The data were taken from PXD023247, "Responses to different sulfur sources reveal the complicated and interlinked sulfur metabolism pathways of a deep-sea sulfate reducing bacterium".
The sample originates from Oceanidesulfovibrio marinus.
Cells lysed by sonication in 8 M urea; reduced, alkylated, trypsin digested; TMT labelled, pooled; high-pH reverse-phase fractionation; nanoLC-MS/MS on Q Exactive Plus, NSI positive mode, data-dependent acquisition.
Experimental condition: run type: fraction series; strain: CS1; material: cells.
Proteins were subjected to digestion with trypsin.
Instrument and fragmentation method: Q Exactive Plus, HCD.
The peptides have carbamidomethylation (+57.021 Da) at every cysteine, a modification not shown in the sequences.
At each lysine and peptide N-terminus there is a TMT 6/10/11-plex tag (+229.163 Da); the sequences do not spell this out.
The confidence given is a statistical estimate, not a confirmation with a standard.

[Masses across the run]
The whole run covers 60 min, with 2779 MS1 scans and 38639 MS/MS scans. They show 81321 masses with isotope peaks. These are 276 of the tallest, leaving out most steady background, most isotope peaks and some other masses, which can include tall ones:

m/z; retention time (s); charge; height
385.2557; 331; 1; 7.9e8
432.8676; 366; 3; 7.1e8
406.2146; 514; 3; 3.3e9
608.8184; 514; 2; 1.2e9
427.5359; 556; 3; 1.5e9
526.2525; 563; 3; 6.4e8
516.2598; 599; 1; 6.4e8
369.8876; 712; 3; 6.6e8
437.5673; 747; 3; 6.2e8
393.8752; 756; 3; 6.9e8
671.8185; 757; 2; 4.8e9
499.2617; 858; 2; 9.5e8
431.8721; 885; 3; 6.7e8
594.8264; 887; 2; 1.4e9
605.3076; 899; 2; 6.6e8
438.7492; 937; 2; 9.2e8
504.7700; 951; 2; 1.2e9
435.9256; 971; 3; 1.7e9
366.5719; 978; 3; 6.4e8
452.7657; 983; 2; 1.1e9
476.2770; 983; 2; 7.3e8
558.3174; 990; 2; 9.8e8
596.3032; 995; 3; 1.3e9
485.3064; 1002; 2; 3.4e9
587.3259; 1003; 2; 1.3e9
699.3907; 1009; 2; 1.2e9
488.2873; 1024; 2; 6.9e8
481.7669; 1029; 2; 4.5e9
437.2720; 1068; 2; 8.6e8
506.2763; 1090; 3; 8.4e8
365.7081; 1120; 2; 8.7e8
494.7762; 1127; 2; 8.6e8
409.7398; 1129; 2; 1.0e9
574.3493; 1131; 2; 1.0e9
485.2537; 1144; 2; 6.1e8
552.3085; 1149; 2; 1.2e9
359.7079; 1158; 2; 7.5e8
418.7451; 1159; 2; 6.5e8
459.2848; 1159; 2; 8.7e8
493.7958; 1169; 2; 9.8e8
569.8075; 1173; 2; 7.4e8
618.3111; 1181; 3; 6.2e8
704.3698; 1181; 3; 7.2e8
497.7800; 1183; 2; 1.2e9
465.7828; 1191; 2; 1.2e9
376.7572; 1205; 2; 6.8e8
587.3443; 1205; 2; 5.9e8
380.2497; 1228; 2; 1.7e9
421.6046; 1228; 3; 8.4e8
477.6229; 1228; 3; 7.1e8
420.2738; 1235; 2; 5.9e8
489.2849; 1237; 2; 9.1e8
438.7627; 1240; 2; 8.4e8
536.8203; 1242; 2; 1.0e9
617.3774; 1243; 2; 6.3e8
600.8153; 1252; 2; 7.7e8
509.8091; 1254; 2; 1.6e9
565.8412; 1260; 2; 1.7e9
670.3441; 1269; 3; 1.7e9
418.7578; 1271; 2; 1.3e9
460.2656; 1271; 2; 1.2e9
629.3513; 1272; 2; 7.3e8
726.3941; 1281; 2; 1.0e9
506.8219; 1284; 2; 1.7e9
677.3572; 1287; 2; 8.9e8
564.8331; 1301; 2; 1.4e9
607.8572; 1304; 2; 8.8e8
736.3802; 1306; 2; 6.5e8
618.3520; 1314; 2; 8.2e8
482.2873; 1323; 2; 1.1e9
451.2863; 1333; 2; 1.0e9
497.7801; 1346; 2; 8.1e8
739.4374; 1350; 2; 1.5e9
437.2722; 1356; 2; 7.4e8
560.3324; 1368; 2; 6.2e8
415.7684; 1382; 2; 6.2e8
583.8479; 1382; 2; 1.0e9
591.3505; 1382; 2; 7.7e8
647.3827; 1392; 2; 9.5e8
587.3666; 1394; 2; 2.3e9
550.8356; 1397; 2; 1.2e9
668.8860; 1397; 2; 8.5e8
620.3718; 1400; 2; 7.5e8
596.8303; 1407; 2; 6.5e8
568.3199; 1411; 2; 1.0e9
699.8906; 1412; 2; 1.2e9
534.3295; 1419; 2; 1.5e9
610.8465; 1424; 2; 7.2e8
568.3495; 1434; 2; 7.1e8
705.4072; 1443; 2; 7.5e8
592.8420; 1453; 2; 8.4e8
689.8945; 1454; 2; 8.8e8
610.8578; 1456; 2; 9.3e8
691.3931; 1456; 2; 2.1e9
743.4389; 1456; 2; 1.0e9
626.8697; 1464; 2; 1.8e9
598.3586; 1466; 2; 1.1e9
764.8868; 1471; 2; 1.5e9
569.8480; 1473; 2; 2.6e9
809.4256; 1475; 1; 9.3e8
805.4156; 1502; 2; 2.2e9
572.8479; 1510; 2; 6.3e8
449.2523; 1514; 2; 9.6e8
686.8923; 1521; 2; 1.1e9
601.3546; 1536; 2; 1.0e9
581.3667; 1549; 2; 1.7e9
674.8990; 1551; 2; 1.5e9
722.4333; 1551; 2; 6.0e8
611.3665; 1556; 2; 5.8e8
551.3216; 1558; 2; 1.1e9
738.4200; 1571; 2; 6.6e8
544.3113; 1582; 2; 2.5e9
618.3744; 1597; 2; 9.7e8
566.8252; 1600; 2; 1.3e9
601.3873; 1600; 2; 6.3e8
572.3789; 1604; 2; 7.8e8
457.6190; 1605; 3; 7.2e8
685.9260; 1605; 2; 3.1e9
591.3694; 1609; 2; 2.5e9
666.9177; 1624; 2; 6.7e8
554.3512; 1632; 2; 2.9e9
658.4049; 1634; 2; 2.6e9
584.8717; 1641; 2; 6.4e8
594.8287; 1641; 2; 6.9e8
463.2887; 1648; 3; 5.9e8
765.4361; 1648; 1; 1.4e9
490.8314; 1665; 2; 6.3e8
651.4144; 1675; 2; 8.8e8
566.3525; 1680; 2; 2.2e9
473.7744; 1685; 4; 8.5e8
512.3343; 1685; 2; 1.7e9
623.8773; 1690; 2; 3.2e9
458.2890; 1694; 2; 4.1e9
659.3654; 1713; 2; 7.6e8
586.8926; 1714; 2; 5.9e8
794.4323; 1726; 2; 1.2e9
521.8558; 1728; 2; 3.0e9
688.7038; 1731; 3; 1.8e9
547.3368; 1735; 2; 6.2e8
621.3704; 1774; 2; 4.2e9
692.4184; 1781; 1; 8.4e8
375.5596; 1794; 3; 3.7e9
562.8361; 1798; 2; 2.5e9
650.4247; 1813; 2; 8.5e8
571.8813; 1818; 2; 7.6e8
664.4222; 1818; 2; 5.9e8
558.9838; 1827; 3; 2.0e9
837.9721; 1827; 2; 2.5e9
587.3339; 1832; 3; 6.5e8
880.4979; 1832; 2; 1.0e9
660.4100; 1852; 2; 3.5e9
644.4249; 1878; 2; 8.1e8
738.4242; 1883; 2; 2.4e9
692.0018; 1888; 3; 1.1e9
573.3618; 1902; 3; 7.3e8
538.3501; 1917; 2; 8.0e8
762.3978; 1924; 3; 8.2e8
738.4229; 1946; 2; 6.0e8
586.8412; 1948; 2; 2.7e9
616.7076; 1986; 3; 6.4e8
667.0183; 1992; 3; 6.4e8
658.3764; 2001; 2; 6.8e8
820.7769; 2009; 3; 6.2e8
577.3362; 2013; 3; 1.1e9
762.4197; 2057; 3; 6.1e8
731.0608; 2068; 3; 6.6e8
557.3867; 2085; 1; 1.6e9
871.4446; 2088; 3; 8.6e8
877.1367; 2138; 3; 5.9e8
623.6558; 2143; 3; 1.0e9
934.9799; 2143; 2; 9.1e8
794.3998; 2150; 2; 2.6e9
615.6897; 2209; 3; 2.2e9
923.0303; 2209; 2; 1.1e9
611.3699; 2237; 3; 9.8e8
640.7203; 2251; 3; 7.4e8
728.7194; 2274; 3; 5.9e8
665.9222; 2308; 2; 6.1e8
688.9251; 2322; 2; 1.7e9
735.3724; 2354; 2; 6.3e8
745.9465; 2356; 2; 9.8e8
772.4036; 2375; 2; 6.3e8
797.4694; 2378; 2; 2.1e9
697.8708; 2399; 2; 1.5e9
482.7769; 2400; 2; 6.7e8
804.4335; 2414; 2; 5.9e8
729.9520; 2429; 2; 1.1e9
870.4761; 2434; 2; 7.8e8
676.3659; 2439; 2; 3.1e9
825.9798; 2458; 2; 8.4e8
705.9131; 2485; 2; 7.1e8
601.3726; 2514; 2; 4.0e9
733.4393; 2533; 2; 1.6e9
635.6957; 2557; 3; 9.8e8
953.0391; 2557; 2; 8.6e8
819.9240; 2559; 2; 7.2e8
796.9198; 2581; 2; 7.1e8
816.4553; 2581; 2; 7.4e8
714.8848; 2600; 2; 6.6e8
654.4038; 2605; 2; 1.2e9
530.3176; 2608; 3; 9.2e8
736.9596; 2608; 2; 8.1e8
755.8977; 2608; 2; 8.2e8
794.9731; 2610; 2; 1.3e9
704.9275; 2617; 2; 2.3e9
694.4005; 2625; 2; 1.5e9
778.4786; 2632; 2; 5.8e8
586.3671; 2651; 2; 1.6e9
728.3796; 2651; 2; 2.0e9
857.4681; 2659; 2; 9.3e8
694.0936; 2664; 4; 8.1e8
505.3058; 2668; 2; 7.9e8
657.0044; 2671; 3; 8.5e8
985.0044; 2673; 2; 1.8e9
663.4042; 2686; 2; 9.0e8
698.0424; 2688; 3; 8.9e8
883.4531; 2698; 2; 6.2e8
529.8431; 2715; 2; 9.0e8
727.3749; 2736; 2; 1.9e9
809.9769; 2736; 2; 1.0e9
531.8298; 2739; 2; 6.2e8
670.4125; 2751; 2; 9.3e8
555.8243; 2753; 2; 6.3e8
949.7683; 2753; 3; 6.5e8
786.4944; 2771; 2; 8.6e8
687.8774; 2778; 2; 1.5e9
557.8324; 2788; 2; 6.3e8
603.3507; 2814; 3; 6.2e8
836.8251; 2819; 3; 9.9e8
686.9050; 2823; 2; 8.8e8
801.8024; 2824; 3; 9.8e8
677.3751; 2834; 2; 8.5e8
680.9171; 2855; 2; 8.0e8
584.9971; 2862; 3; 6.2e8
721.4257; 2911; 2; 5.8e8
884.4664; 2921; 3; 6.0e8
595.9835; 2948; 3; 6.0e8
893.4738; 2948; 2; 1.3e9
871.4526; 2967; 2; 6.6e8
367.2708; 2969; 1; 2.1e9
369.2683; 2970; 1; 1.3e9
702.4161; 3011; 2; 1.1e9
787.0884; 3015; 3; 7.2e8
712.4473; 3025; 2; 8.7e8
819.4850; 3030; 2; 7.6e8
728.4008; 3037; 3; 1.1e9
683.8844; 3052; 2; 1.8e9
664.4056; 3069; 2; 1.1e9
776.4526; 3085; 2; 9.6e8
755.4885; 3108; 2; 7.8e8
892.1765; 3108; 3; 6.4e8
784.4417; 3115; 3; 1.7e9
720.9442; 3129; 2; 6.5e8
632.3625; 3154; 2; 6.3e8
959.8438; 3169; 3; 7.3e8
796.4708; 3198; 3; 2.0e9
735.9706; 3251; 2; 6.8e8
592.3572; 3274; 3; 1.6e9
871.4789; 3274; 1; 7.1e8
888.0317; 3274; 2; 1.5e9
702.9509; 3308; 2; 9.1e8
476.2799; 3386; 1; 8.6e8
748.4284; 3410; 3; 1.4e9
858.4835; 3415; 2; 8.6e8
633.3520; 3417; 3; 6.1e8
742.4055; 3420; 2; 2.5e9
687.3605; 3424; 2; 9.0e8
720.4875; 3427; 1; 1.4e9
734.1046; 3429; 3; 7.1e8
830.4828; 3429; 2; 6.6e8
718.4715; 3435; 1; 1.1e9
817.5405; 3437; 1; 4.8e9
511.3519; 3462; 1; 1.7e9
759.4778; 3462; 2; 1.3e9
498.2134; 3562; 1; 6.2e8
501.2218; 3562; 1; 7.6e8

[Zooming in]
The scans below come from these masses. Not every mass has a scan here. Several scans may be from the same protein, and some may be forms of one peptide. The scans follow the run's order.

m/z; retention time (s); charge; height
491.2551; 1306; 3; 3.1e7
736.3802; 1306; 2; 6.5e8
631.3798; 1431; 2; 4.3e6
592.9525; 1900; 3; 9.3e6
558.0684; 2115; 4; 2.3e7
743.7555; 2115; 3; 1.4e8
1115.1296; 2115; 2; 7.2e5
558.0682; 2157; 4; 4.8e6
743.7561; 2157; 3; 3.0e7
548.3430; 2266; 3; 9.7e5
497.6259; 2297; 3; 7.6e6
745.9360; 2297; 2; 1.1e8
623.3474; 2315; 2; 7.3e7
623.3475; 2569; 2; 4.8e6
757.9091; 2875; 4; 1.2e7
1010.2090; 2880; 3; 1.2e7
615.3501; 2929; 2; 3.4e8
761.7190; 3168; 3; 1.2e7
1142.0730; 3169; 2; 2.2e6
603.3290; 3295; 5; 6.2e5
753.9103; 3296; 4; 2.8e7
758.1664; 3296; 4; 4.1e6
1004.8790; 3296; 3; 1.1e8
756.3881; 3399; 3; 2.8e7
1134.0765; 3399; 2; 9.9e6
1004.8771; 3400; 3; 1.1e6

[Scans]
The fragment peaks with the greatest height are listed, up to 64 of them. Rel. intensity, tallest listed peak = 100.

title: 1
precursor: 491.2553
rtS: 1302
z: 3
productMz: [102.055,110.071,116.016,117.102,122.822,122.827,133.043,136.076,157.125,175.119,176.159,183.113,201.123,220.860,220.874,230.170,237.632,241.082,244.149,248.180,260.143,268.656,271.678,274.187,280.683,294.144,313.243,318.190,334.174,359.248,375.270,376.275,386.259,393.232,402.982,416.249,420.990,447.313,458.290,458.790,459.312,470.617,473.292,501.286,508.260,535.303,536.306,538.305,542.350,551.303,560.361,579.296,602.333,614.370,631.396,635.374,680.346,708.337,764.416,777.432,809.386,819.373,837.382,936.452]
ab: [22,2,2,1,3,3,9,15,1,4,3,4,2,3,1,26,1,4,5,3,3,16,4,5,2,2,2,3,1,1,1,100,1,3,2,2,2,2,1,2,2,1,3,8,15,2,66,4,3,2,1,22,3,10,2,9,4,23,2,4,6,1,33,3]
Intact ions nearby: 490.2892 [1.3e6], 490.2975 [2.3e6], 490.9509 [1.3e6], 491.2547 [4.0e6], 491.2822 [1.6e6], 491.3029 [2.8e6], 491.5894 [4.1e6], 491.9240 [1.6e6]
Identified fragments: 376.275 y1; 536.306 y2; 837.382 b5; 230.170 intact tag; 708.337 b4; 102.055 Imm-E; 579.296 b3; 268.656 y2^2+; 508.260 b2; 136.076 Imm-Y; 133.043 Imm-C(cam); 635.374 y3; 809.386 a5; 680.346 a4; 393.232 b1; 260.143 y2-17^2+; 318.190 y3^2+; 936.452 b6; 764.416 y4; 551.303 a3; 819.373 b5-18; 359.248 y1-17
Top hit: YDAEEVCK
Est. probability: 99%
Could also be: -

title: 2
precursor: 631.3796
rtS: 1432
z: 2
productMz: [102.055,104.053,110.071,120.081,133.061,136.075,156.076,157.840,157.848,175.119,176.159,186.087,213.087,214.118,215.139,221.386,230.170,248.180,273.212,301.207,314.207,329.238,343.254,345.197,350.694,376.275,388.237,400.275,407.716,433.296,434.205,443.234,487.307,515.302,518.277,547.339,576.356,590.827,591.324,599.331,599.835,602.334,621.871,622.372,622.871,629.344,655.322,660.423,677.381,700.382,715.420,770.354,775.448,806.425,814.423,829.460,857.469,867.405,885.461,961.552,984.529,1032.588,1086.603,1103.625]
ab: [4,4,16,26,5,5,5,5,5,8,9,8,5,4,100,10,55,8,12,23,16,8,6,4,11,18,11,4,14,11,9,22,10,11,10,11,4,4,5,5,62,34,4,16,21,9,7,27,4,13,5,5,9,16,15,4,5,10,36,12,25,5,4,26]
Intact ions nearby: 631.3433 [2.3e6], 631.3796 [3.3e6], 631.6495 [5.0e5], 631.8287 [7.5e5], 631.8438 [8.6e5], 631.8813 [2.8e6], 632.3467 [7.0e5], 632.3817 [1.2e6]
Identified fragments: 230.170 intact tag; 602.334 b4; 660.423 y4; 301.207 b1; 622.871 p-17^2+; 376.275 y1; 622.372 p-18^2+; 961.552 y7; 273.212 a1; 388.237 b2; 547.339 y3; 433.296 y2; 487.307 b3; 775.448 y5; 715.420 b5; 829.460 b6
Top hit: ASVDLNGK
Est. probability: 99%
Could also be: -

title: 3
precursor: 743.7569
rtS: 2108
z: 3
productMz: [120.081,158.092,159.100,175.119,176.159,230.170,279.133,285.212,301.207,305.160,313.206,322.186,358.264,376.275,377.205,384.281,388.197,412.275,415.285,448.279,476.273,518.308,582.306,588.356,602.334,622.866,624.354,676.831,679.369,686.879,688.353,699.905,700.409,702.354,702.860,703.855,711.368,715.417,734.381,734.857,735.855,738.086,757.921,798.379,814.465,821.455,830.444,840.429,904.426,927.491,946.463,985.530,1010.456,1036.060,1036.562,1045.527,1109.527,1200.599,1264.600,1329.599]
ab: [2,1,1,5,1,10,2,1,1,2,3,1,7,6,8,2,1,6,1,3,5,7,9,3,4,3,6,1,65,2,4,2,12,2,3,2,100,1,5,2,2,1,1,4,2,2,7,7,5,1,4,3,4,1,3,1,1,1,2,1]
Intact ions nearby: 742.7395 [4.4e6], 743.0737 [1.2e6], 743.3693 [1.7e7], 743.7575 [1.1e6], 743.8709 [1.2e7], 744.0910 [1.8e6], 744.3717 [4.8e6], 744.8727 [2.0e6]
Compared with scan 2, this peptide measures about 967.50 Da heavier. Recurring here: scan 2's b1, b4, b5 and y1.
Identified fragments: 700.409 y8^2+; 230.170 intact tag; 830.444 b6; 358.264 y1-18; 376.275 y1; 602.334 b4; 588.356 y3; 622.866 b8^2+; 985.530 y6; 814.465 y10^2+; 821.455 b11^2+; 927.491 b13^2+; 757.921 y9^2+; 301.207 b1; 715.417 b5
Top hit: ASVDLN[Deamidated]GKPWNPDK
Est. probability: 75%
Could also be: -

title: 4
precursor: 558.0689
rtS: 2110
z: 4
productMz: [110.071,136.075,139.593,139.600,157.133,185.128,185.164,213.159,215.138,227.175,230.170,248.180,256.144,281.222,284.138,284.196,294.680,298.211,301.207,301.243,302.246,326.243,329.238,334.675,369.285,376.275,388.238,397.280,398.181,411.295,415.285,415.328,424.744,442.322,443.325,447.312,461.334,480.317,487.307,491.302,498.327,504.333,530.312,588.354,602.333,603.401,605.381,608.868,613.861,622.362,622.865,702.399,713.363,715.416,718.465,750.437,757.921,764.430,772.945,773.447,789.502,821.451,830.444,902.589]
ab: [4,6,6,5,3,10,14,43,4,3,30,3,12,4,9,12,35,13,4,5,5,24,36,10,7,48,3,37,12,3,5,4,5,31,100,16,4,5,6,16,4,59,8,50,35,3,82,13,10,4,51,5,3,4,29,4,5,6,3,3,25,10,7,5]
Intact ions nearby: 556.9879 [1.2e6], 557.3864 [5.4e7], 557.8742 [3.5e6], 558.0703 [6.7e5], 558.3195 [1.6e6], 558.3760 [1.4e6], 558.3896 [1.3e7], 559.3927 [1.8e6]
Against scan 2, this peptide measures about 967.50 Da heavier. The peaks in common include that scan's b1, b2, b3, b4, b5 and y1.
Identified fragments: 622.865 b8^2+; 588.354 y3; 376.275 y1; 294.680 y3^2+; 602.333 b4; 230.170 intact tag; 491.302 y2; 398.181 PWN internal; 821.451 b11^2+; 613.861 b8-18^2+; 530.312 N[Deamidated]GK internal; 830.444 b6; 487.307 b3; 764.430 b10^2+; 702.399 y4; 757.921 y9^2+; 715.416 b5; 301.207 b1; 388.238 b2
Top hit: ASVDLN[Deamidated]GKPWNPDK
Est. probability: 99%
Could also be: -

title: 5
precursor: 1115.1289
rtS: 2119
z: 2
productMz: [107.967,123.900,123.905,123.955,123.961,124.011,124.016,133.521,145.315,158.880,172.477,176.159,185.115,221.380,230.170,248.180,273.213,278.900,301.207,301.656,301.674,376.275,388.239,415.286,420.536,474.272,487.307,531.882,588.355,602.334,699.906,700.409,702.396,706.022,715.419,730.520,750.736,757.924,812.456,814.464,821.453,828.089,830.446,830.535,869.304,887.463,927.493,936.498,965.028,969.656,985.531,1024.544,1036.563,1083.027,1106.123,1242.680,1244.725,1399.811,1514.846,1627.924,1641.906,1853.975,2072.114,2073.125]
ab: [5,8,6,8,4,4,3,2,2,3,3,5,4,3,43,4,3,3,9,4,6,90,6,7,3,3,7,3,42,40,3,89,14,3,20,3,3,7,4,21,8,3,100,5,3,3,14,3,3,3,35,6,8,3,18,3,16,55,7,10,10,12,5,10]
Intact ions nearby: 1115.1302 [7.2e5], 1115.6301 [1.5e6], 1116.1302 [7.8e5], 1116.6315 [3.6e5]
Same neutral mass as scan 4, in a different charge state and at about the same time. Shared peaks include scan 4's b4, b5, b6, b11^2+, y1, y3, y4 and y9^2+.
Identified fragments: 830.446 b6; 376.275 y1; 700.409 y8^2+; 1399.811 y8; 230.170 intact tag; 588.355 y3; 602.334 b4; 985.531 y6; 814.464 y10^2+; 715.419 b5; 1106.123 p-18^2+; 1244.725 b8; 702.396 y4; 927.493 b13^2+; 1853.975 b13; 1641.906 b11; 1627.924 y10; 301.207 b1; 821.453 b11^2+; 757.924 y9^2+; 415.286 GK internal; 487.307 b3; 1514.846 y9; 388.239 b2; 887.463 b7; 474.272 y2-17; 965.028 y13^2+; 273.213 a1
Top hit: ASVDLN[Deamidated]GKPWNPDK
Est. probability: 99%
Could also be: -

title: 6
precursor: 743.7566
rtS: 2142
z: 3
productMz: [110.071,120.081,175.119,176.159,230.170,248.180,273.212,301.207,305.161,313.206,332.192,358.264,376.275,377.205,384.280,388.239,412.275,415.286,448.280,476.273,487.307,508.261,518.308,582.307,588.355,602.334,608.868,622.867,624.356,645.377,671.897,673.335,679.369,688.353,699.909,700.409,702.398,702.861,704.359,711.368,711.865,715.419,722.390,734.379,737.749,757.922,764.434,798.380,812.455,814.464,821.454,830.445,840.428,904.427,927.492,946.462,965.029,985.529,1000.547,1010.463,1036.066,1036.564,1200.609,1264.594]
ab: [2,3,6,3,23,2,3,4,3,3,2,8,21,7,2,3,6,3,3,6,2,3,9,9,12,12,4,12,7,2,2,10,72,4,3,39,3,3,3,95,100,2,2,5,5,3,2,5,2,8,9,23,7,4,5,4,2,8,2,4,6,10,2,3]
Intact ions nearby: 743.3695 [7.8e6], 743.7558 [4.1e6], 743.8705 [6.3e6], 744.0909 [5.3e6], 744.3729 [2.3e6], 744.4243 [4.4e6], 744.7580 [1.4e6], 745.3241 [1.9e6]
Same neutral mass as scan 4, at another charge. Recurring here: scan 4's b6, b8^2+, b10^2+, b11^2+, y1, y3, y4 and y9^2+.
Identified fragments: 700.409 y8^2+; 230.170 intact tag; 830.445 b6; 376.275 y1; 602.334 b4; 588.355 y3; 622.867 b8^2+; 821.454 b11^2+; 985.529 y6; 358.264 y1-18; 814.464 y10^2+; 927.492 b13^2+; 737.749 p-18^3+; 301.207 b1; 702.398 y4; 757.922 y9^2+; 388.239 b2; 273.212 a1; 812.455 b11-18^2+; 715.419 b5; 764.434 b10^2+; 487.307 b3; 671.897 y7^2+; 965.029 y13^2+
Top hit: ASVDLN[Deamidated]GKPWNPDK
Est. probability: 99%
Could also be: -

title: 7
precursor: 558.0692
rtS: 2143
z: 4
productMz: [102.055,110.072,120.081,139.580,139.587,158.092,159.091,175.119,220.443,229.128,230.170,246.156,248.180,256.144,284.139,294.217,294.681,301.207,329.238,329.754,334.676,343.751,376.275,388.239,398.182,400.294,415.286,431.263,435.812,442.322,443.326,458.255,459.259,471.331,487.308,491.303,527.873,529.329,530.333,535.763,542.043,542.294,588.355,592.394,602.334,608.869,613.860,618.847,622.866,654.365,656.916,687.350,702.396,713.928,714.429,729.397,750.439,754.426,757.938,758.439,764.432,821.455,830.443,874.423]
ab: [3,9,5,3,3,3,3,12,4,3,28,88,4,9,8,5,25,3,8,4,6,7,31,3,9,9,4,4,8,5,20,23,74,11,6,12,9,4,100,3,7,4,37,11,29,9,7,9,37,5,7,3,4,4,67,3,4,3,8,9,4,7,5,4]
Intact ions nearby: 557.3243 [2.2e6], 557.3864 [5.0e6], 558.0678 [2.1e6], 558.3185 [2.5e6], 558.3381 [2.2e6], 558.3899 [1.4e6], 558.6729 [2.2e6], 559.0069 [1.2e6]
The same neutral mass as scan 6, in a different charge state and at about the same time. Shared peaks include scan 6's b4, b6, b8^2+, b10^2+, b11^2+, y1, y3 and y4.
Identified fragments: 246.156 y2^2+; 588.355 y3; 622.866 b8^2+; 376.275 y1; 602.334 b4; 230.170 intact tag; 294.681 y3^2+; 491.303 y2; 398.182 PWN internal; 821.455 b11^2+; 613.860 b8-18^2+; 487.308 b3; 830.443 b6; 702.396 y4; 764.432 b10^2+; 388.239 b2; 159.091 Imm-W; 301.207 b1
Top hit: ASVDLN[Deamidated]GKPWNPDK
Est. probability: 98%
Could also be: -

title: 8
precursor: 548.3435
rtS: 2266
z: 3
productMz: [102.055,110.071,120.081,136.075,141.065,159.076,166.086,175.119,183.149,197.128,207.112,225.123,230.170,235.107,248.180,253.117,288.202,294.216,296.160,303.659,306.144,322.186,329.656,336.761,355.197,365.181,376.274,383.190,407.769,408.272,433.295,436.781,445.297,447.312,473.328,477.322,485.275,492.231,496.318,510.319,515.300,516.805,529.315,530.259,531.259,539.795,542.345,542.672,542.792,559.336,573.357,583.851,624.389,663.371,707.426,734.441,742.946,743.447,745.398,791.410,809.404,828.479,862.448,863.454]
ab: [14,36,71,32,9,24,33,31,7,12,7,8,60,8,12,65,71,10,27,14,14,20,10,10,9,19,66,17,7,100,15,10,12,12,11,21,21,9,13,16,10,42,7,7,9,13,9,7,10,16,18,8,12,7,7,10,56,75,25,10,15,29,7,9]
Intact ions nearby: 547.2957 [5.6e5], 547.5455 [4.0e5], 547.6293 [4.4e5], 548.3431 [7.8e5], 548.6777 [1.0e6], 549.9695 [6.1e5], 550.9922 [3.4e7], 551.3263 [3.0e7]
Identified fragments: 408.272 b3^2+; 120.081 Imm-F; 376.274 y1; 230.170 intact tag; 828.479 y5; 477.322 y2; 510.319 b5^2+; 624.389 y3; 436.781 b4^2+; 294.216 b1^2+; 583.851 b6^2+
Top hit: KIN[Deamidated]GFFTK
Est. probability: 98%
Could also be: -

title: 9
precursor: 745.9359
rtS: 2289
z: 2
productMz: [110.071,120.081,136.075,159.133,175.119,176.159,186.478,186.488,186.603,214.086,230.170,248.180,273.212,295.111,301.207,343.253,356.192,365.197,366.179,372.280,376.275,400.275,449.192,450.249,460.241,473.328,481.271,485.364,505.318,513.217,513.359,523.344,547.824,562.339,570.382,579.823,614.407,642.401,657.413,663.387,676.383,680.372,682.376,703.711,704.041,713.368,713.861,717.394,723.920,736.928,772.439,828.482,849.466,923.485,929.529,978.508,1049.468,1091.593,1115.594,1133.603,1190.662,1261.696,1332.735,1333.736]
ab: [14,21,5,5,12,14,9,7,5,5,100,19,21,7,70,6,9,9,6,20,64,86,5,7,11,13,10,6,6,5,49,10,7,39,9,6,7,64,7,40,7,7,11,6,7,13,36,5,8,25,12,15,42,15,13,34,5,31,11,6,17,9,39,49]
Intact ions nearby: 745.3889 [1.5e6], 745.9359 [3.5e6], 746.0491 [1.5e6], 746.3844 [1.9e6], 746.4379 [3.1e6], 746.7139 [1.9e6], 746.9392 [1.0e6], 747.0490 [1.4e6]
Identified fragments: 230.170 intact tag; 400.275 b2; 301.207 b1; 376.275 y1; 642.401 b4; 513.359 b3; 849.466 y5; 663.387 y4; 562.339 y3; 978.508 y6; 1091.593 y7; 736.928 p-18^2+; 273.212 a1; 372.280 a2; 1190.662 y8; 828.482 b5; 929.529 b6; 1115.594 b8; 614.407 a4; 485.364 a3; 505.318 y2
Top hit: AVIEWTGEK
Est. probability: 99%
Could also be: -

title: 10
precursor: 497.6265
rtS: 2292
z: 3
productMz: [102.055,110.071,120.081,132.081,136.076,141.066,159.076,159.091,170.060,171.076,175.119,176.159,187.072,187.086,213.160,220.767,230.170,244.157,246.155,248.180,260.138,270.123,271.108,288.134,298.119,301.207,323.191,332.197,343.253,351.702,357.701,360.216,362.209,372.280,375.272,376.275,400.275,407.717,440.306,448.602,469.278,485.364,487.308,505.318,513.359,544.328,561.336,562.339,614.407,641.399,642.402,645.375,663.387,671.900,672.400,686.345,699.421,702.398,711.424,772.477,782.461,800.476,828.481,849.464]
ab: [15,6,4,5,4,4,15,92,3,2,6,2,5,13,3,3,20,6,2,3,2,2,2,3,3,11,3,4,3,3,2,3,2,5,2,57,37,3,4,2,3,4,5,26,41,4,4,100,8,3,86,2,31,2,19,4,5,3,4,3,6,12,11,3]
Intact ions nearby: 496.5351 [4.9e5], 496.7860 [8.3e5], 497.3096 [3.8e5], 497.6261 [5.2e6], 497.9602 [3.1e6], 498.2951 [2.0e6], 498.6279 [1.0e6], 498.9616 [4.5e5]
The same neutral mass as scan 9, at another charge and at about the same time. Shared peaks include that scan's b3, b4, b5, y1, y2, y3, y4 and y5.
Identified fragments: 562.339 y3; 159.091 Imm-W; 642.402 b4; 376.275 y1; 513.359 b3; 400.275 b2; 663.387 y4; 505.318 y2; 230.170 intact tag; 102.055 Imm-E; 159.076 TG internal; 828.481 b5; 301.207 b1; 614.407 a4; 244.157 y2-18^2+; 187.072 GE internal; 487.308 y2-18; 372.280 a2; 544.328 y3-18; 141.066 TG-18 internal; 332.197 y4^2+; 485.364 a3; 323.191 y4-18^2+; 849.464 y5; 213.160 VI internal; 288.134 WT internal; 645.375 y4-18; 260.138 WT-28 internal; 270.123 WT-18 internal
Top hit: AVIEWTGEK
Est. probability: 99%
Could also be: -

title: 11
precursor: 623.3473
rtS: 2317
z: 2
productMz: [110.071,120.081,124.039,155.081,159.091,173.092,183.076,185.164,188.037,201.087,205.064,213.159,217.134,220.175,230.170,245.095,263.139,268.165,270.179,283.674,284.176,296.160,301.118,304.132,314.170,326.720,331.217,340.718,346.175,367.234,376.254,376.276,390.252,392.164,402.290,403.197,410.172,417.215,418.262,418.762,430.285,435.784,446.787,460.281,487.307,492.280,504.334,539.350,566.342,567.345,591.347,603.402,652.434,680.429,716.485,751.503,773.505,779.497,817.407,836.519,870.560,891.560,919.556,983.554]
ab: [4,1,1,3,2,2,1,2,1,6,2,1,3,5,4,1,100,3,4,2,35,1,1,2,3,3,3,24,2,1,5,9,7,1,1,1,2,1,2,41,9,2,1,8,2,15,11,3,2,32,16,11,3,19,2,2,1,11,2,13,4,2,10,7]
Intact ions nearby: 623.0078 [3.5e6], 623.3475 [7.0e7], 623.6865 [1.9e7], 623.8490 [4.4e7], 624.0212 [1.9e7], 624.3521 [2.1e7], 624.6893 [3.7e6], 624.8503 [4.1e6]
Identified fragments: 263.139 y2; 418.762 b6^2+; 567.345 b3; 340.718 b4^2+; 680.429 b4; 591.347 p-64^2+; 492.280 b7^2+; 836.519 b6; 779.497 b5; 919.556 b7-64; 430.285 b2; 983.554 b7; 390.252 b5^2+; 230.170 intact tag; 270.179 LVG internal; 110.071 Imm-H; 331.217 b1; 652.434 a4; 539.350 a3; 751.503 a5; 410.172 y3; 185.164 LV-28 internal; 346.175 y3-64; 304.132 VGM[Oxidation] internal; 205.064 GM[Oxidation] internal; 417.215 LVGM[Oxidation] internal; 402.290 a2; 392.164 y3-18; 403.197 y4-64; 120.081 Imm-F; 245.095 M[Oxidation]P internal; 213.159 LV internal
Top hit: TVHLVGM[Oxidation]PF
Est. probability: 99%
Could also be: -

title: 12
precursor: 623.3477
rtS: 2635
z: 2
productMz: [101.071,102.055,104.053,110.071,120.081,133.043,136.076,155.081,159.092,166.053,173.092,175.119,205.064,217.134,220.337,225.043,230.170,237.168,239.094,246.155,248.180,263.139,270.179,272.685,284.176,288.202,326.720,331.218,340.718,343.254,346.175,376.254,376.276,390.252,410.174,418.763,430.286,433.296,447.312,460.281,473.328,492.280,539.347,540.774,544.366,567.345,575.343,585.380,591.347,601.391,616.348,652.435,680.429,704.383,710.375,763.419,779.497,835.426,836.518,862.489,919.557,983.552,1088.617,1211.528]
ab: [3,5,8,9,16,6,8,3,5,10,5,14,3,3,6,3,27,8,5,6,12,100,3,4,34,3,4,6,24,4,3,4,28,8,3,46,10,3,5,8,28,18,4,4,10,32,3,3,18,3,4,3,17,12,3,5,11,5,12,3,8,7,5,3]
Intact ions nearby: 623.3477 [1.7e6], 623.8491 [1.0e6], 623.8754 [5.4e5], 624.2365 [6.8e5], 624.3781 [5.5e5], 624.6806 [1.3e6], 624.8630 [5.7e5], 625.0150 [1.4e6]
The same precursor as scan 11, but 5 min later. Recurring here: scan 11's b5, b5^2+, b6, b6^2+, b7, b7^2+, y2 and y3.
Identified fragments: 263.139 y2; 418.763 b6^2+; 567.345 b3; 230.170 intact tag; 340.718 b4^2+; 591.347 p-64^2+; 492.280 b7^2+; 680.429 b4; 120.081 Imm-F; 836.518 b6; 779.497 b5; 430.286 b2; 110.071 Imm-H; 104.053 Imm-M; 390.252 b5^2+; 919.557 b7-64; 983.552 b7; 331.218 b1; 539.347 a3; 410.174 y3; 652.435 a4; 270.179 LVG internal; 205.064 GM[Oxidation] internal; 346.175 y3-64
Top hit: TVHLVGM[Oxidation]PF
Est. probability: 99%
Could also be: -

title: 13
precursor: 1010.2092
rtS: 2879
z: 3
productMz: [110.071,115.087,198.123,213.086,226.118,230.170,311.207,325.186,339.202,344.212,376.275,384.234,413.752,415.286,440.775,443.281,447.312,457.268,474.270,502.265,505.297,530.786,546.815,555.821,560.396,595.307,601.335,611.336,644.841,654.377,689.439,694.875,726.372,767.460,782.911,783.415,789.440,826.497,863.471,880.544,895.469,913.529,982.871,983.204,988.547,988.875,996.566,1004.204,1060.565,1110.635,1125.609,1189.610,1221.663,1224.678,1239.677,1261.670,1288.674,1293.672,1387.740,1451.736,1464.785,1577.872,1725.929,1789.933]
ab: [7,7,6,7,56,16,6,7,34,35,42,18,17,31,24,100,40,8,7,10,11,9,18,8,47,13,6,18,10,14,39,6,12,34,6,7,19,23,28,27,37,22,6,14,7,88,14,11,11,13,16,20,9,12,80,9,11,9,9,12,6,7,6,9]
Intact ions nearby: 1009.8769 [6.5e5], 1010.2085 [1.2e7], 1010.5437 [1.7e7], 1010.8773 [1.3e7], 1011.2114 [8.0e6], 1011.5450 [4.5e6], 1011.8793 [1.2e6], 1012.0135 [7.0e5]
Identified fragments: 443.281 b2; 988.875 p-64^3+; 1239.677 b9; 226.118 PQ internal; 560.396 y3; 376.275 y1; 447.312 y2; 689.439 y4; 895.469 y13^2+; 344.212 b1; 767.460 b5; 339.202 PQL internal; 415.286 a2; 863.471 y13-64^2+; 880.544 b6; 826.497 y5; 913.529 y6; 1189.610 y8; 413.752 y5^2+; 1125.609 y8-64; 230.170 intact tag; 996.566 y7-64; 654.377 b4; 595.307 y8^2+; 1110.635 b8; 1224.678 y9-64; 1451.736 y10; 726.372 y10^2+; 1004.204 p-18^3+; 1288.674 y9; 1060.565 y7; 644.841 y9^2+; 502.265 PQLY internal; 1387.740 y10-64; 1261.670 y20-64^2+; 1293.672 y20^2+; 530.786 y7^2+; 1221.663 b9-18; 1789.933 y13; 457.268 y6^2+; 110.071 Imm-H; 1577.872 b12; 325.186 PNL internal; 783.415 y11^2+ iso1; 1725.929 y13-64; 198.123 PQ-28 internal; 1464.785 b11; 782.911 y11^2+; 601.335 PQLYV internal
Top hit: NVPNLLETEPQLYVEM[Oxidation]SHELAK
Est. probability: 99%
Could also be: -

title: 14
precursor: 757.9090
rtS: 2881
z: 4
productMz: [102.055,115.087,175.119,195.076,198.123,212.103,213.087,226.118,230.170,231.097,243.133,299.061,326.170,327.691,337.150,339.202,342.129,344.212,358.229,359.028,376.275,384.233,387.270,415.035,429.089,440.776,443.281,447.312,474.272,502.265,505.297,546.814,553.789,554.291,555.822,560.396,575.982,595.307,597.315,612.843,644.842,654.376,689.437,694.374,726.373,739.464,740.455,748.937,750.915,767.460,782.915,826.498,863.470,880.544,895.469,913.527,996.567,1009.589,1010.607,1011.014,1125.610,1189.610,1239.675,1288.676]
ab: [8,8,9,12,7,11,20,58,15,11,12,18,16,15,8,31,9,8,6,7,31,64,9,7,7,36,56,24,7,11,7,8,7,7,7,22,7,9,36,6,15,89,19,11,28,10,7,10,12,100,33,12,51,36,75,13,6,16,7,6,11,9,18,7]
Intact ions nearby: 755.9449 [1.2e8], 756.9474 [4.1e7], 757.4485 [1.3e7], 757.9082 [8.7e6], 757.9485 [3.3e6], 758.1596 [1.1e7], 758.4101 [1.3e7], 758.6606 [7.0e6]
Same neutral mass as scan 13, in a different charge state and at about the same time. The peaks in common include that scan's y6, y8, y8^2+, y9, y9^2+, y10^2+, y11^2+ and y13^2+.
Identified fragments: 767.460 b5; 654.376 b4; 895.469 y13^2+; 226.118 PQ internal; 443.281 b2; 863.470 y13-64^2+; 597.315 y13^3+; 880.544 b6; 782.915 y11^2+; 339.202 PQL internal; 376.275 y1; 726.373 y10^2+; 447.312 y2; 560.396 y3; 213.087 ET-18 internal; 689.437 y4; 1239.675 b9; 1009.589 b7; 644.842 y9^2+; 230.170 intact tag; 913.527 y6; 750.915 y11-64^2+; 243.133 LE internal; 826.498 y5; 1125.610 y8-64; 694.374 y10-64^2+; 231.097 ET internal; 212.103 PN internal; 502.265 PQLY internal; 739.464 a5; 595.307 y8^2+; 1189.610 y8; 102.055 Imm-E; 344.212 b1; 198.123 PQ-28 internal; 1288.676 y9; 612.843 y9-64^2+; 996.567 y7-64
Top hit: NVPNLLETEPQLYVEM[Oxidation]SHELAK
Est. probability: 99%
Could also be: -

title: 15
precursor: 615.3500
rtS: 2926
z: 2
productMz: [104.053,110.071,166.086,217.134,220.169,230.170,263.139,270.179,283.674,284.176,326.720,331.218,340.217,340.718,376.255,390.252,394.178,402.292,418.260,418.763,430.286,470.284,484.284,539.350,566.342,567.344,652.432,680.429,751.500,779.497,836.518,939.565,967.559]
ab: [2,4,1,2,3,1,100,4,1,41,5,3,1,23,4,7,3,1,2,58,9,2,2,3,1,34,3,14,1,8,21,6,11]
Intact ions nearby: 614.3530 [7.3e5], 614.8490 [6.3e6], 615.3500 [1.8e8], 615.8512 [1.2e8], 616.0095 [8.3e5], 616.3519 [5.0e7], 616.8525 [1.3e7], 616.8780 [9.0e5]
Compared with scan 11, the neutral mass is about 15.99 Da lighter. Shared peaks include that scan's b3, b4, b4^2+, b5, b5^2+, b6, b6^2+ and y2. Moved by the same mass, divided by the ion's charge: that scan's b7 to 967.559, b7^2+ to 484.284, y3 to 394.178.
Identified fragments: 263.139 y2; 418.763 b6^2+; 567.344 b3; 340.718 b4^2+; 836.518 b6; 680.429 b4; 967.559 b7; 430.286 b2; 779.497 b5; 390.252 b5^2+; 939.565 a7; 270.179 LVG internal; 110.071 Imm-H; 652.432 a4; 394.178 y3; 331.218 b1; 539.350 a3; 104.053 Imm-M; 484.284 b7^2+; 166.086 y1; 402.292 a2; 230.170 intact tag; 751.500 a5
Top hit: TVHLVGMPF
Est. probability: 99%
Could also be: -

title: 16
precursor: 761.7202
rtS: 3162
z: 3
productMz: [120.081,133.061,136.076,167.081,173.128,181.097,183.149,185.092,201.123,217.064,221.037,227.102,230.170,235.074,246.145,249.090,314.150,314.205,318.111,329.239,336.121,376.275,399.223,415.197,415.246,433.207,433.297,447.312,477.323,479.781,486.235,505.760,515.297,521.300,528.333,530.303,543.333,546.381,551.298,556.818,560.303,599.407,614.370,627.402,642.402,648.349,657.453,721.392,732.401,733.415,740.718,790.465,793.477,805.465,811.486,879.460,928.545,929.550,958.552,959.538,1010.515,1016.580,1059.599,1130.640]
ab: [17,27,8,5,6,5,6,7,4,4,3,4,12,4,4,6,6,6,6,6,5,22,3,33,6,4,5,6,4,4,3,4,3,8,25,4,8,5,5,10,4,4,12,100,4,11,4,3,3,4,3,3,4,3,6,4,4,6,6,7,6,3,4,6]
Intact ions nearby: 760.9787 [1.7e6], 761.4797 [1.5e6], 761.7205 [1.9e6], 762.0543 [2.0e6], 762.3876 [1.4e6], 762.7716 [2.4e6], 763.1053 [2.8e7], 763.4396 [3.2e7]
Identified fragments: 627.402 b4; 133.061 y1; 528.333 b3; 120.081 Imm-F; 230.170 intact tag; 811.486 b6; 318.111 TM[Oxidation]S-18 internal; 1130.640 b9; 415.246 b2; 958.552 b7; 336.121 TM[Oxidation]S internal; 793.477 b6-18; 433.207 PSFT internal; 246.145 y2; 599.407 a4; 1059.599 b8
Top hit: GQLVPSFTALTDDGATM[Oxidation]SLN
Est. probability: 90%
Could also be: -

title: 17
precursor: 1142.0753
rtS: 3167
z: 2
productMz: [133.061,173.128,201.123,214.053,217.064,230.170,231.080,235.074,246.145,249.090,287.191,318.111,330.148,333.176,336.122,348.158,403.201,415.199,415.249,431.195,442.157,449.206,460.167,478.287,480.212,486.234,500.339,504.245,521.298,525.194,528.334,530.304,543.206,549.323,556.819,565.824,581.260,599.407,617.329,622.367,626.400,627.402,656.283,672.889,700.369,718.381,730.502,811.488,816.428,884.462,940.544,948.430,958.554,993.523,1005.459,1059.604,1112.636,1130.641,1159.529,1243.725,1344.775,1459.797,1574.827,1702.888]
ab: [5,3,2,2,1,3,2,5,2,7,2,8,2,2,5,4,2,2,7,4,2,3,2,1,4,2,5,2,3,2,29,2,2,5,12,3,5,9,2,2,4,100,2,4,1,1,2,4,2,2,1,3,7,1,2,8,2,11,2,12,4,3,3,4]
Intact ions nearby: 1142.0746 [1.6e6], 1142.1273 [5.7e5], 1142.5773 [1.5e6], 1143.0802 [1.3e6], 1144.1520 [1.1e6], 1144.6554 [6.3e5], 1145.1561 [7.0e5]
The same neutral mass as scan 16, at another charge and at about the same time. Recurring here: that scan's b3, b4, b6, b7, b8, b9, y1 and y2.
Identified fragments: 627.402 b4; 528.334 b3; 1243.725 b10; 1130.641 b9; 599.407 a4; 318.111 TM[Oxidation]S-18 internal; 1059.604 b8; 249.090 TM[Oxidation] internal; 415.249 b2; 958.554 b7; 500.339 a3; 133.061 y1; 235.074 M[Oxidation]S internal; 581.260 y5; 336.122 TM[Oxidation]S internal; 811.488 b6; 348.158 M[Oxidation]SL internal; 1344.775 b11; 480.212 y4; 1702.888 b15; 1459.797 b12; 449.206 TM[Oxidation]SL internal; 1574.827 b13; 230.170 intact tag; 173.128 SL-28 internal; 617.329 PSFTAL internal; 201.123 SL internal; 246.145 y2; 231.080 TM[Oxidation]-18 internal; 330.148 M[Oxidation]SL-18 internal; 287.191 b1; 333.176 y3; 504.245 PSFTA internal; 1112.636 b9-18; 217.064 M[Oxidation]S-18 internal; 940.544 b7-18
Top hit: GQLVPSFTALTDDGATM[Oxidation]SLN
Est. probability: 99%
Could also be: -

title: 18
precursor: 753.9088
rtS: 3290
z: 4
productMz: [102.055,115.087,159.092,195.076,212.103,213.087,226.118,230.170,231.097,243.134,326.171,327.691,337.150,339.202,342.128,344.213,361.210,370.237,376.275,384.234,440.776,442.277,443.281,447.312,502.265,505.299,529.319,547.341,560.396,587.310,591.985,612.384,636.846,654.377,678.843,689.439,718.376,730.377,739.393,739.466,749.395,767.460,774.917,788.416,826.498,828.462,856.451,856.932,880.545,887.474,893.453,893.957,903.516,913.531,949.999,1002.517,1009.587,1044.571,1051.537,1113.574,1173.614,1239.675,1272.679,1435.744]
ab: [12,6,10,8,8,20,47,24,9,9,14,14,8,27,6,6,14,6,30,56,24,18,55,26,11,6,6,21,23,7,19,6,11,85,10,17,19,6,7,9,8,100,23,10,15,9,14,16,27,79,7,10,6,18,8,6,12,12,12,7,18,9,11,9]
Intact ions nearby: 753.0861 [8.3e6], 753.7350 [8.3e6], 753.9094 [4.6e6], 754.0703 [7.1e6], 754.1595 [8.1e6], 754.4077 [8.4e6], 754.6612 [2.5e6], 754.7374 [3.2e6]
Relative to scan 13, the neutral mass is about 16.00 Da lighter. The peaks in common include scan 13's b6, b9, y1, y2, y3, y4, y5 and y6. Moved by the same mass, divided by the ion's charge: that scan's y7 to 1044.571, y8 to 1173.614, y8^2+ to 587.310, y9 to 1272.679, y9^2+ to 636.846.
Identified fragments: 767.460 b5; 654.377 b4; 887.474 y13^2+; 443.281 b2; 226.118 PQ internal; 376.275 y1; 339.202 PQL internal; 880.545 b6; 447.312 y2; 230.170 intact tag; 560.396 y3; 774.917 y11^2+; 213.087 ET-18 internal; 718.376 y10^2+; 591.985 y13^3+; 1173.614 y8; 913.531 y6; 689.439 y4; 826.498 y5; 102.055 Imm-E; 1009.587 b7; 1044.571 y7; 636.846 y9^2+; 502.265 PQLY internal; 1272.679 y9; 739.466 a5; 243.134 LE internal; 1435.744 y10; 231.097 ET internal; 1239.675 b9; 212.103 PN internal; 749.395 y17^3+; 587.310 y8^2+; 1002.517 y15^2+; 344.213 b1; 730.377 PQLYVE internal
Top hit: NVPNLLETEPQLYVEMSHELAK
Est. probability: 99%
Could also be: -
Likely also present: VVDVEGPMGWDYAAVPLGR/3 at m/z 754.06, with 442.277 y4; 612.384 y6; 828.462 b6; 1113.574 b9

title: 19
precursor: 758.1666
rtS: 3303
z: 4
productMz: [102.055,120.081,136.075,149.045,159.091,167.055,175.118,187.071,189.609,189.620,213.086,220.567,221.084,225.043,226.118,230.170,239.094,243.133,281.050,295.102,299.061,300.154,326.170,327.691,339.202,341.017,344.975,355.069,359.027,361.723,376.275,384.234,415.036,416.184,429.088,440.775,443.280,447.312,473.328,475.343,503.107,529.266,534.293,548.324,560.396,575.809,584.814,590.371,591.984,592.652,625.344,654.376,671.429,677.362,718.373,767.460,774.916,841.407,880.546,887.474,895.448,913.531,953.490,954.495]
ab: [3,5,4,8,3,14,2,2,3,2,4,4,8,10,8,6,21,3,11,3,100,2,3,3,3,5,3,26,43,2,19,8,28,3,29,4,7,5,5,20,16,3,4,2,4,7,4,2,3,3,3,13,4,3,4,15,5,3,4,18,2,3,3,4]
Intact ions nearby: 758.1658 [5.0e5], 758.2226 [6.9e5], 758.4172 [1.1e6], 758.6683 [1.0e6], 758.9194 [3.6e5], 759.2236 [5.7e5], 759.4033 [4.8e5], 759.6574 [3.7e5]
Identified fragments: 376.275 y1; 767.460 b5; 654.376 b4; 443.280 b2; 230.170 intact tag; 447.312 y2; 136.075 Imm-Y; 880.546 b6; 671.429 y4-18; 560.396 y3; 913.531 y6; 102.055 Imm-E
Top hit: NVPNLLETEPQLYVEM[Oxidation]SHELAK isolated at M+1
Est. probability: 70%
Could also be: NVPNLLETEP[Oxidation]QLYVEMSHELAK isolated at M+1 (20%)

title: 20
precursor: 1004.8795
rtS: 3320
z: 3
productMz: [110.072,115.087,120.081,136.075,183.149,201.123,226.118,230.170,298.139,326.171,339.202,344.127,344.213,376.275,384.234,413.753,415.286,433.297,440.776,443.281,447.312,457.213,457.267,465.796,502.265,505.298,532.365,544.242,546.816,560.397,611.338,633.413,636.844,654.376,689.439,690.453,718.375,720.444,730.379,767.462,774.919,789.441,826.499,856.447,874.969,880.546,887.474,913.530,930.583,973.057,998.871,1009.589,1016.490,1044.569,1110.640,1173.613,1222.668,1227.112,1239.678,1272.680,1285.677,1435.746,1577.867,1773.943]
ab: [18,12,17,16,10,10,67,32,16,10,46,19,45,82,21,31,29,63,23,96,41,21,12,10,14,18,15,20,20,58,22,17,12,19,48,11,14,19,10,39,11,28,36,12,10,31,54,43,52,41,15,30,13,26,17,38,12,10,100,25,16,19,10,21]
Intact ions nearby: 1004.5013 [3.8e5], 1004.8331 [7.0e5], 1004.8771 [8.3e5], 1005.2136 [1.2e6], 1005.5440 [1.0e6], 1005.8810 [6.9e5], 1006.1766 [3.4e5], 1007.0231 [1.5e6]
Same neutral mass as scan 18, at another charge. The peaks in common include that scan's y7, y8, y9, y9^2+, y10, y10^2+, y11^2+ and y13^2+.
Identified fragments: 1239.678 b9; 443.281 b2; 376.275 y1; 226.118 PQ internal; 560.397 y3; 887.474 y13^2+; 689.439 y4; 339.202 PQL internal; 344.213 b1; 913.530 y6; 447.312 y2; 767.462 b5; 1173.613 y8; 826.499 y5; 230.170 intact tag; 413.753 y5^2+; 880.546 b6; 1009.589 b7; 415.286 a2; 1044.569 y7; 1272.680 y9; 1773.943 y13; 654.376 b4; 1435.746 y10; 110.072 Imm-H; 1110.640 b8; 136.075 Imm-Y; 1285.677 y20^2+; 998.871 p-18^3+; 502.265 PQLY internal; 718.375 y10^2+; 457.267 y6^2+; 636.844 y9^2+; 774.919 y11^2+; 730.379 PQLYVE internal; 1577.867 b12; 1227.112 b19^2+
Top hit: NVPNLLETEPQLYVEMSHELAK
Est. probability: 99%
Could also be: -

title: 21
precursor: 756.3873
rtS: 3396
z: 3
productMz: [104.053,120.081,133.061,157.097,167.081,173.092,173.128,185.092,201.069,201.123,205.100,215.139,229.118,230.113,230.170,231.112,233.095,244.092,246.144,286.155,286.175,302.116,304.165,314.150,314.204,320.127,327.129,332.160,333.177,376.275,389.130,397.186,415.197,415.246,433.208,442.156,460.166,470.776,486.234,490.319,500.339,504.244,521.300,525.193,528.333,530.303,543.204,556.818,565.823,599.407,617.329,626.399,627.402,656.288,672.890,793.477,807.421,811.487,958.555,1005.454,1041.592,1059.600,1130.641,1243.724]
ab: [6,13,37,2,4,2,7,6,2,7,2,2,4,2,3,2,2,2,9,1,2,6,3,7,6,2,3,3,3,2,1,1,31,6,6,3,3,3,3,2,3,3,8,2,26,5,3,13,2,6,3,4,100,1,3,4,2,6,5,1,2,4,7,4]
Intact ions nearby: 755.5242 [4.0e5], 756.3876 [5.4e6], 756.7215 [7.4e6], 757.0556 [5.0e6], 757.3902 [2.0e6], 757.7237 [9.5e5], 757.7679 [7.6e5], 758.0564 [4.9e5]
Against scan 17, the neutral mass is about 16.00 Da lighter. Recurring here: that scan's b6, b7, b8, b9, b10, y1, y2 and y3.
Identified fragments: 627.402 b4; 133.061 y1; 528.333 b3; 120.081 Imm-F; 246.144 y2; 173.128 SL-28 internal; 314.150 PSF-18 internal; 1130.641 b9; 201.123 SL internal; 415.246 b2; 302.116 TMS-18 internal; 811.487 b6; 433.208 PSFT internal; 185.092 PS internal; 104.053 Imm-M; 599.407 a4; 958.555 b7; 167.081 PS-18 internal; 793.477 b6-18; 1059.600 b8; 229.118 y2-17; 1243.724 b10; 504.244 PSFTA internal; 500.339 a3; 332.160 PSF internal; 617.329 PSFTAL internal; 230.170 intact tag; 333.177 y3; 157.097 PS-28 internal; 1041.592 b8-18; 173.092 TA internal; 233.095 TM internal; 215.139 LT internal; 320.127 TMS internal; 244.092 DGA internal; 205.100 TM-28 internal; 230.113 GAT internal; 286.175 TAL internal; 389.130 TDDG internal
Top hit: GQLVPSFTALTDDGATMSLN
Est. probability: 99%
Could also be: -

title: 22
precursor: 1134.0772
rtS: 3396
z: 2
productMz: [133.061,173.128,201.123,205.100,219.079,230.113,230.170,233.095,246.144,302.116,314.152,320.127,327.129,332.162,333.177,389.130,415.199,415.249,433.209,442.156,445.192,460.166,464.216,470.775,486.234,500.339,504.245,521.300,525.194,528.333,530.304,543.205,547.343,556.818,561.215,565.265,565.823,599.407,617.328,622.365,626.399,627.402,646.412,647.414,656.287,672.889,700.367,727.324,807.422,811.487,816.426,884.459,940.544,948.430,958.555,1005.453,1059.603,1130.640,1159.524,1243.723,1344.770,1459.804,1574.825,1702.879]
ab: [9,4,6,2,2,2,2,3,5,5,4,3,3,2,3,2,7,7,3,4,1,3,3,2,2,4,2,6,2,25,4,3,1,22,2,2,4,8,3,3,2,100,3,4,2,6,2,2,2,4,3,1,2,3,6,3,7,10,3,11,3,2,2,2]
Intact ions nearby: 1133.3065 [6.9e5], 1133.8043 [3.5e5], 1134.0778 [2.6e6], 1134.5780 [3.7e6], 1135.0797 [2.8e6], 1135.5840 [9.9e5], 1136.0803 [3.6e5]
The same neutral mass as scan 21, at another charge and at about the same time. Recurring here: that scan's b6, b7, b8, b9, b10, y1, y2 and y3.
Identified fragments: 627.402 b4; 528.333 b3; 1243.723 b10; 1130.640 b9; 133.061 y1; 599.407 a4; 1059.603 b8; 415.249 b2; 958.555 b7; 201.123 SL internal; 302.116 TMS-18 internal; 246.144 y2; 173.128 SL-28 internal; 500.339 a3; 811.487 b6; 314.152 PSF-18 internal; 333.177 y3; 617.328 PSFTAL internal; 320.127 TMS internal; 1344.770 b11; 233.095 TM internal; 433.209 PSFT internal; 464.216 y4; 565.265 y5; 504.245 PSFTA internal; 389.130 TDDG internal; 205.100 TM-28 internal; 1574.825 b13; 1459.804 b12; 332.162 PSF internal; 230.113 GAT internal; 219.079 MS internal; 1702.879 b15; 940.544 b7-18; 230.170 intact tag; 445.192 LTDD internal
Top hit: GQLVPSFTALTDDGATMSLN
Est. probability: 99%
Could also be: -

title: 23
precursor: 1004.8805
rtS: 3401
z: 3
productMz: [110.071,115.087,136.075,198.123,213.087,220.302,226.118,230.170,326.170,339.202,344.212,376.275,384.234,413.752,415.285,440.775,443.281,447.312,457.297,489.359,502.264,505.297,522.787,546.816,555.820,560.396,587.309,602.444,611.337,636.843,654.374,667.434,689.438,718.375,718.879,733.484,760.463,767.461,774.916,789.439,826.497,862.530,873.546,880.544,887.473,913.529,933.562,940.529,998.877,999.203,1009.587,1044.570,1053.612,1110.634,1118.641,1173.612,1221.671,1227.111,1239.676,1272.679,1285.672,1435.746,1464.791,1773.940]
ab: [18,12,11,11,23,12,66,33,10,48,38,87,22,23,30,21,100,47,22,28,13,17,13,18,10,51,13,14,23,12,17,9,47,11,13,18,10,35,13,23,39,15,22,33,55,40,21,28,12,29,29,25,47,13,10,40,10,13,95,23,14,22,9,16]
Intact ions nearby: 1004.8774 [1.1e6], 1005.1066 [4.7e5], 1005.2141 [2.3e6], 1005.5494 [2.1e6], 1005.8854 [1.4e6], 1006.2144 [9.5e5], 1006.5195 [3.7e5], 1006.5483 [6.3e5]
Same precursor as scan 20. Shared peaks include scan 20's y9, y9^2+, y10, y10^2+, y11^2+, y13, y13^2+ and y20^2+.
Identified fragments: 443.281 b2; 1239.676 b9; 376.275 y1; 226.118 PQ internal; 887.473 y13^2+; 560.396 y3; 339.202 PQL internal; 689.438 y4; 447.312 y2; 913.529 y6; 1173.612 y8; 826.497 y5; 344.212 b1; 767.461 b5; 880.544 b6; 230.170 intact tag; 415.285 a2; 1009.587 b7; 999.203 p-17^3+; 1044.570 y7; 413.752 y5^2+; 1272.679 y9; 1435.746 y10; 110.071 Imm-H; 654.374 b4; 1773.940 y13; 862.530 b6-18; 1285.672 y20^2+; 522.787 y7^2+; 1227.111 b19^2+; 502.264 PQLY internal; 587.309 y8^2+; 774.916 y11^2+; 718.879 y10^2+ iso1; 1110.634 b8; 998.877 p-18^3+; 636.843 y9^2+; 718.375 y10^2+; 136.075 Imm-Y; 198.123 PQ-28 internal; 1221.671 b9-18; 1464.791 b11
Top hit: NVPNLLETEPQLYVEMSHELAK
Est. probability: 99%
Could also be: -

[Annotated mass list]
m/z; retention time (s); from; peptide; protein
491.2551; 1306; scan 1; YDAEEVCK; fdnG
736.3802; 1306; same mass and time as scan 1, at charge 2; YDAEEVCK; fdnG
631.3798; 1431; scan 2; ASVDLNGK; fdnG
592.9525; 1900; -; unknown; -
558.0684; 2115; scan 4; ASVDLN[Deamidated]GKPWNPDK; fdnG
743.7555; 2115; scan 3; ASVDLN[Deamidated]GKPWNPDK (uncertain); fdnG, if the peptide is right
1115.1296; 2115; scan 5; ASVDLN[Deamidated]GKPWNPDK; fdnG
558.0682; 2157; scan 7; ASVDLN[Deamidated]GKPWNPDK; fdnG
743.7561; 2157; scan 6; ASVDLN[Deamidated]GKPWNPDK; fdnG
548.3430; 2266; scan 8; KIN[Deamidated]GFFTK; fdnG
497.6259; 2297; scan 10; AVIEWTGEK; fdnG
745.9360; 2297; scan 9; AVIEWTGEK; fdnG
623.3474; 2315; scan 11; TVHLVGM[Oxidation]PF; fdnG
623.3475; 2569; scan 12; TVHLVGM[Oxidation]PF; fdnG
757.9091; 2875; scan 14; NVPNLLETEPQLYVEM[Oxidation]SHELAK; fdnG
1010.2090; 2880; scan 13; NVPNLLETEPQLYVEM[Oxidation]SHELAK; fdnG
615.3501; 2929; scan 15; TVHLVGMPF; fdnG
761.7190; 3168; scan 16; GQLVPSFTALTDDGATM[Oxidation]SLN; fdnG
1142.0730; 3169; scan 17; GQLVPSFTALTDDGATM[Oxidation]SLN; fdnG
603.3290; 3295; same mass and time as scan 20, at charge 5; NVPNLLETEPQLYVEMSHELAK; fdnG
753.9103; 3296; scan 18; NVPNLLETEPQLYVEMSHELAK; fdnG
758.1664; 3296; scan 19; NVPNLLETEPQLYVEM[Oxidation]SHELAK isolated at M+1 (site uncertain); fdnG
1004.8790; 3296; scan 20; NVPNLLETEPQLYVEMSHELAK; fdnG
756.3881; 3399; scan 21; GQLVPSFTALTDDGATMSLN; fdnG
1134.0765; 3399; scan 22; GQLVPSFTALTDDGATMSLN; fdnG
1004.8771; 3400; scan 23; NVPNLLETEPQLYVEMSHELAK; fdnG

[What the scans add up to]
- Scans 1, 2, 4, 5, 6, 7, 8, 9, 10, 11, 12, 13, 14, 15, 16, 17, 18, 19, 20, 21, 22 and 23: 8 peptides of Formate dehydrogenase-N subunit alpha (fdnG, A0ABX6NIA5). These scans cover residues 674-689, 701-720, 770-792, 898-919 and 957-965 of its 1012 residues. Scan 3 may belong here too.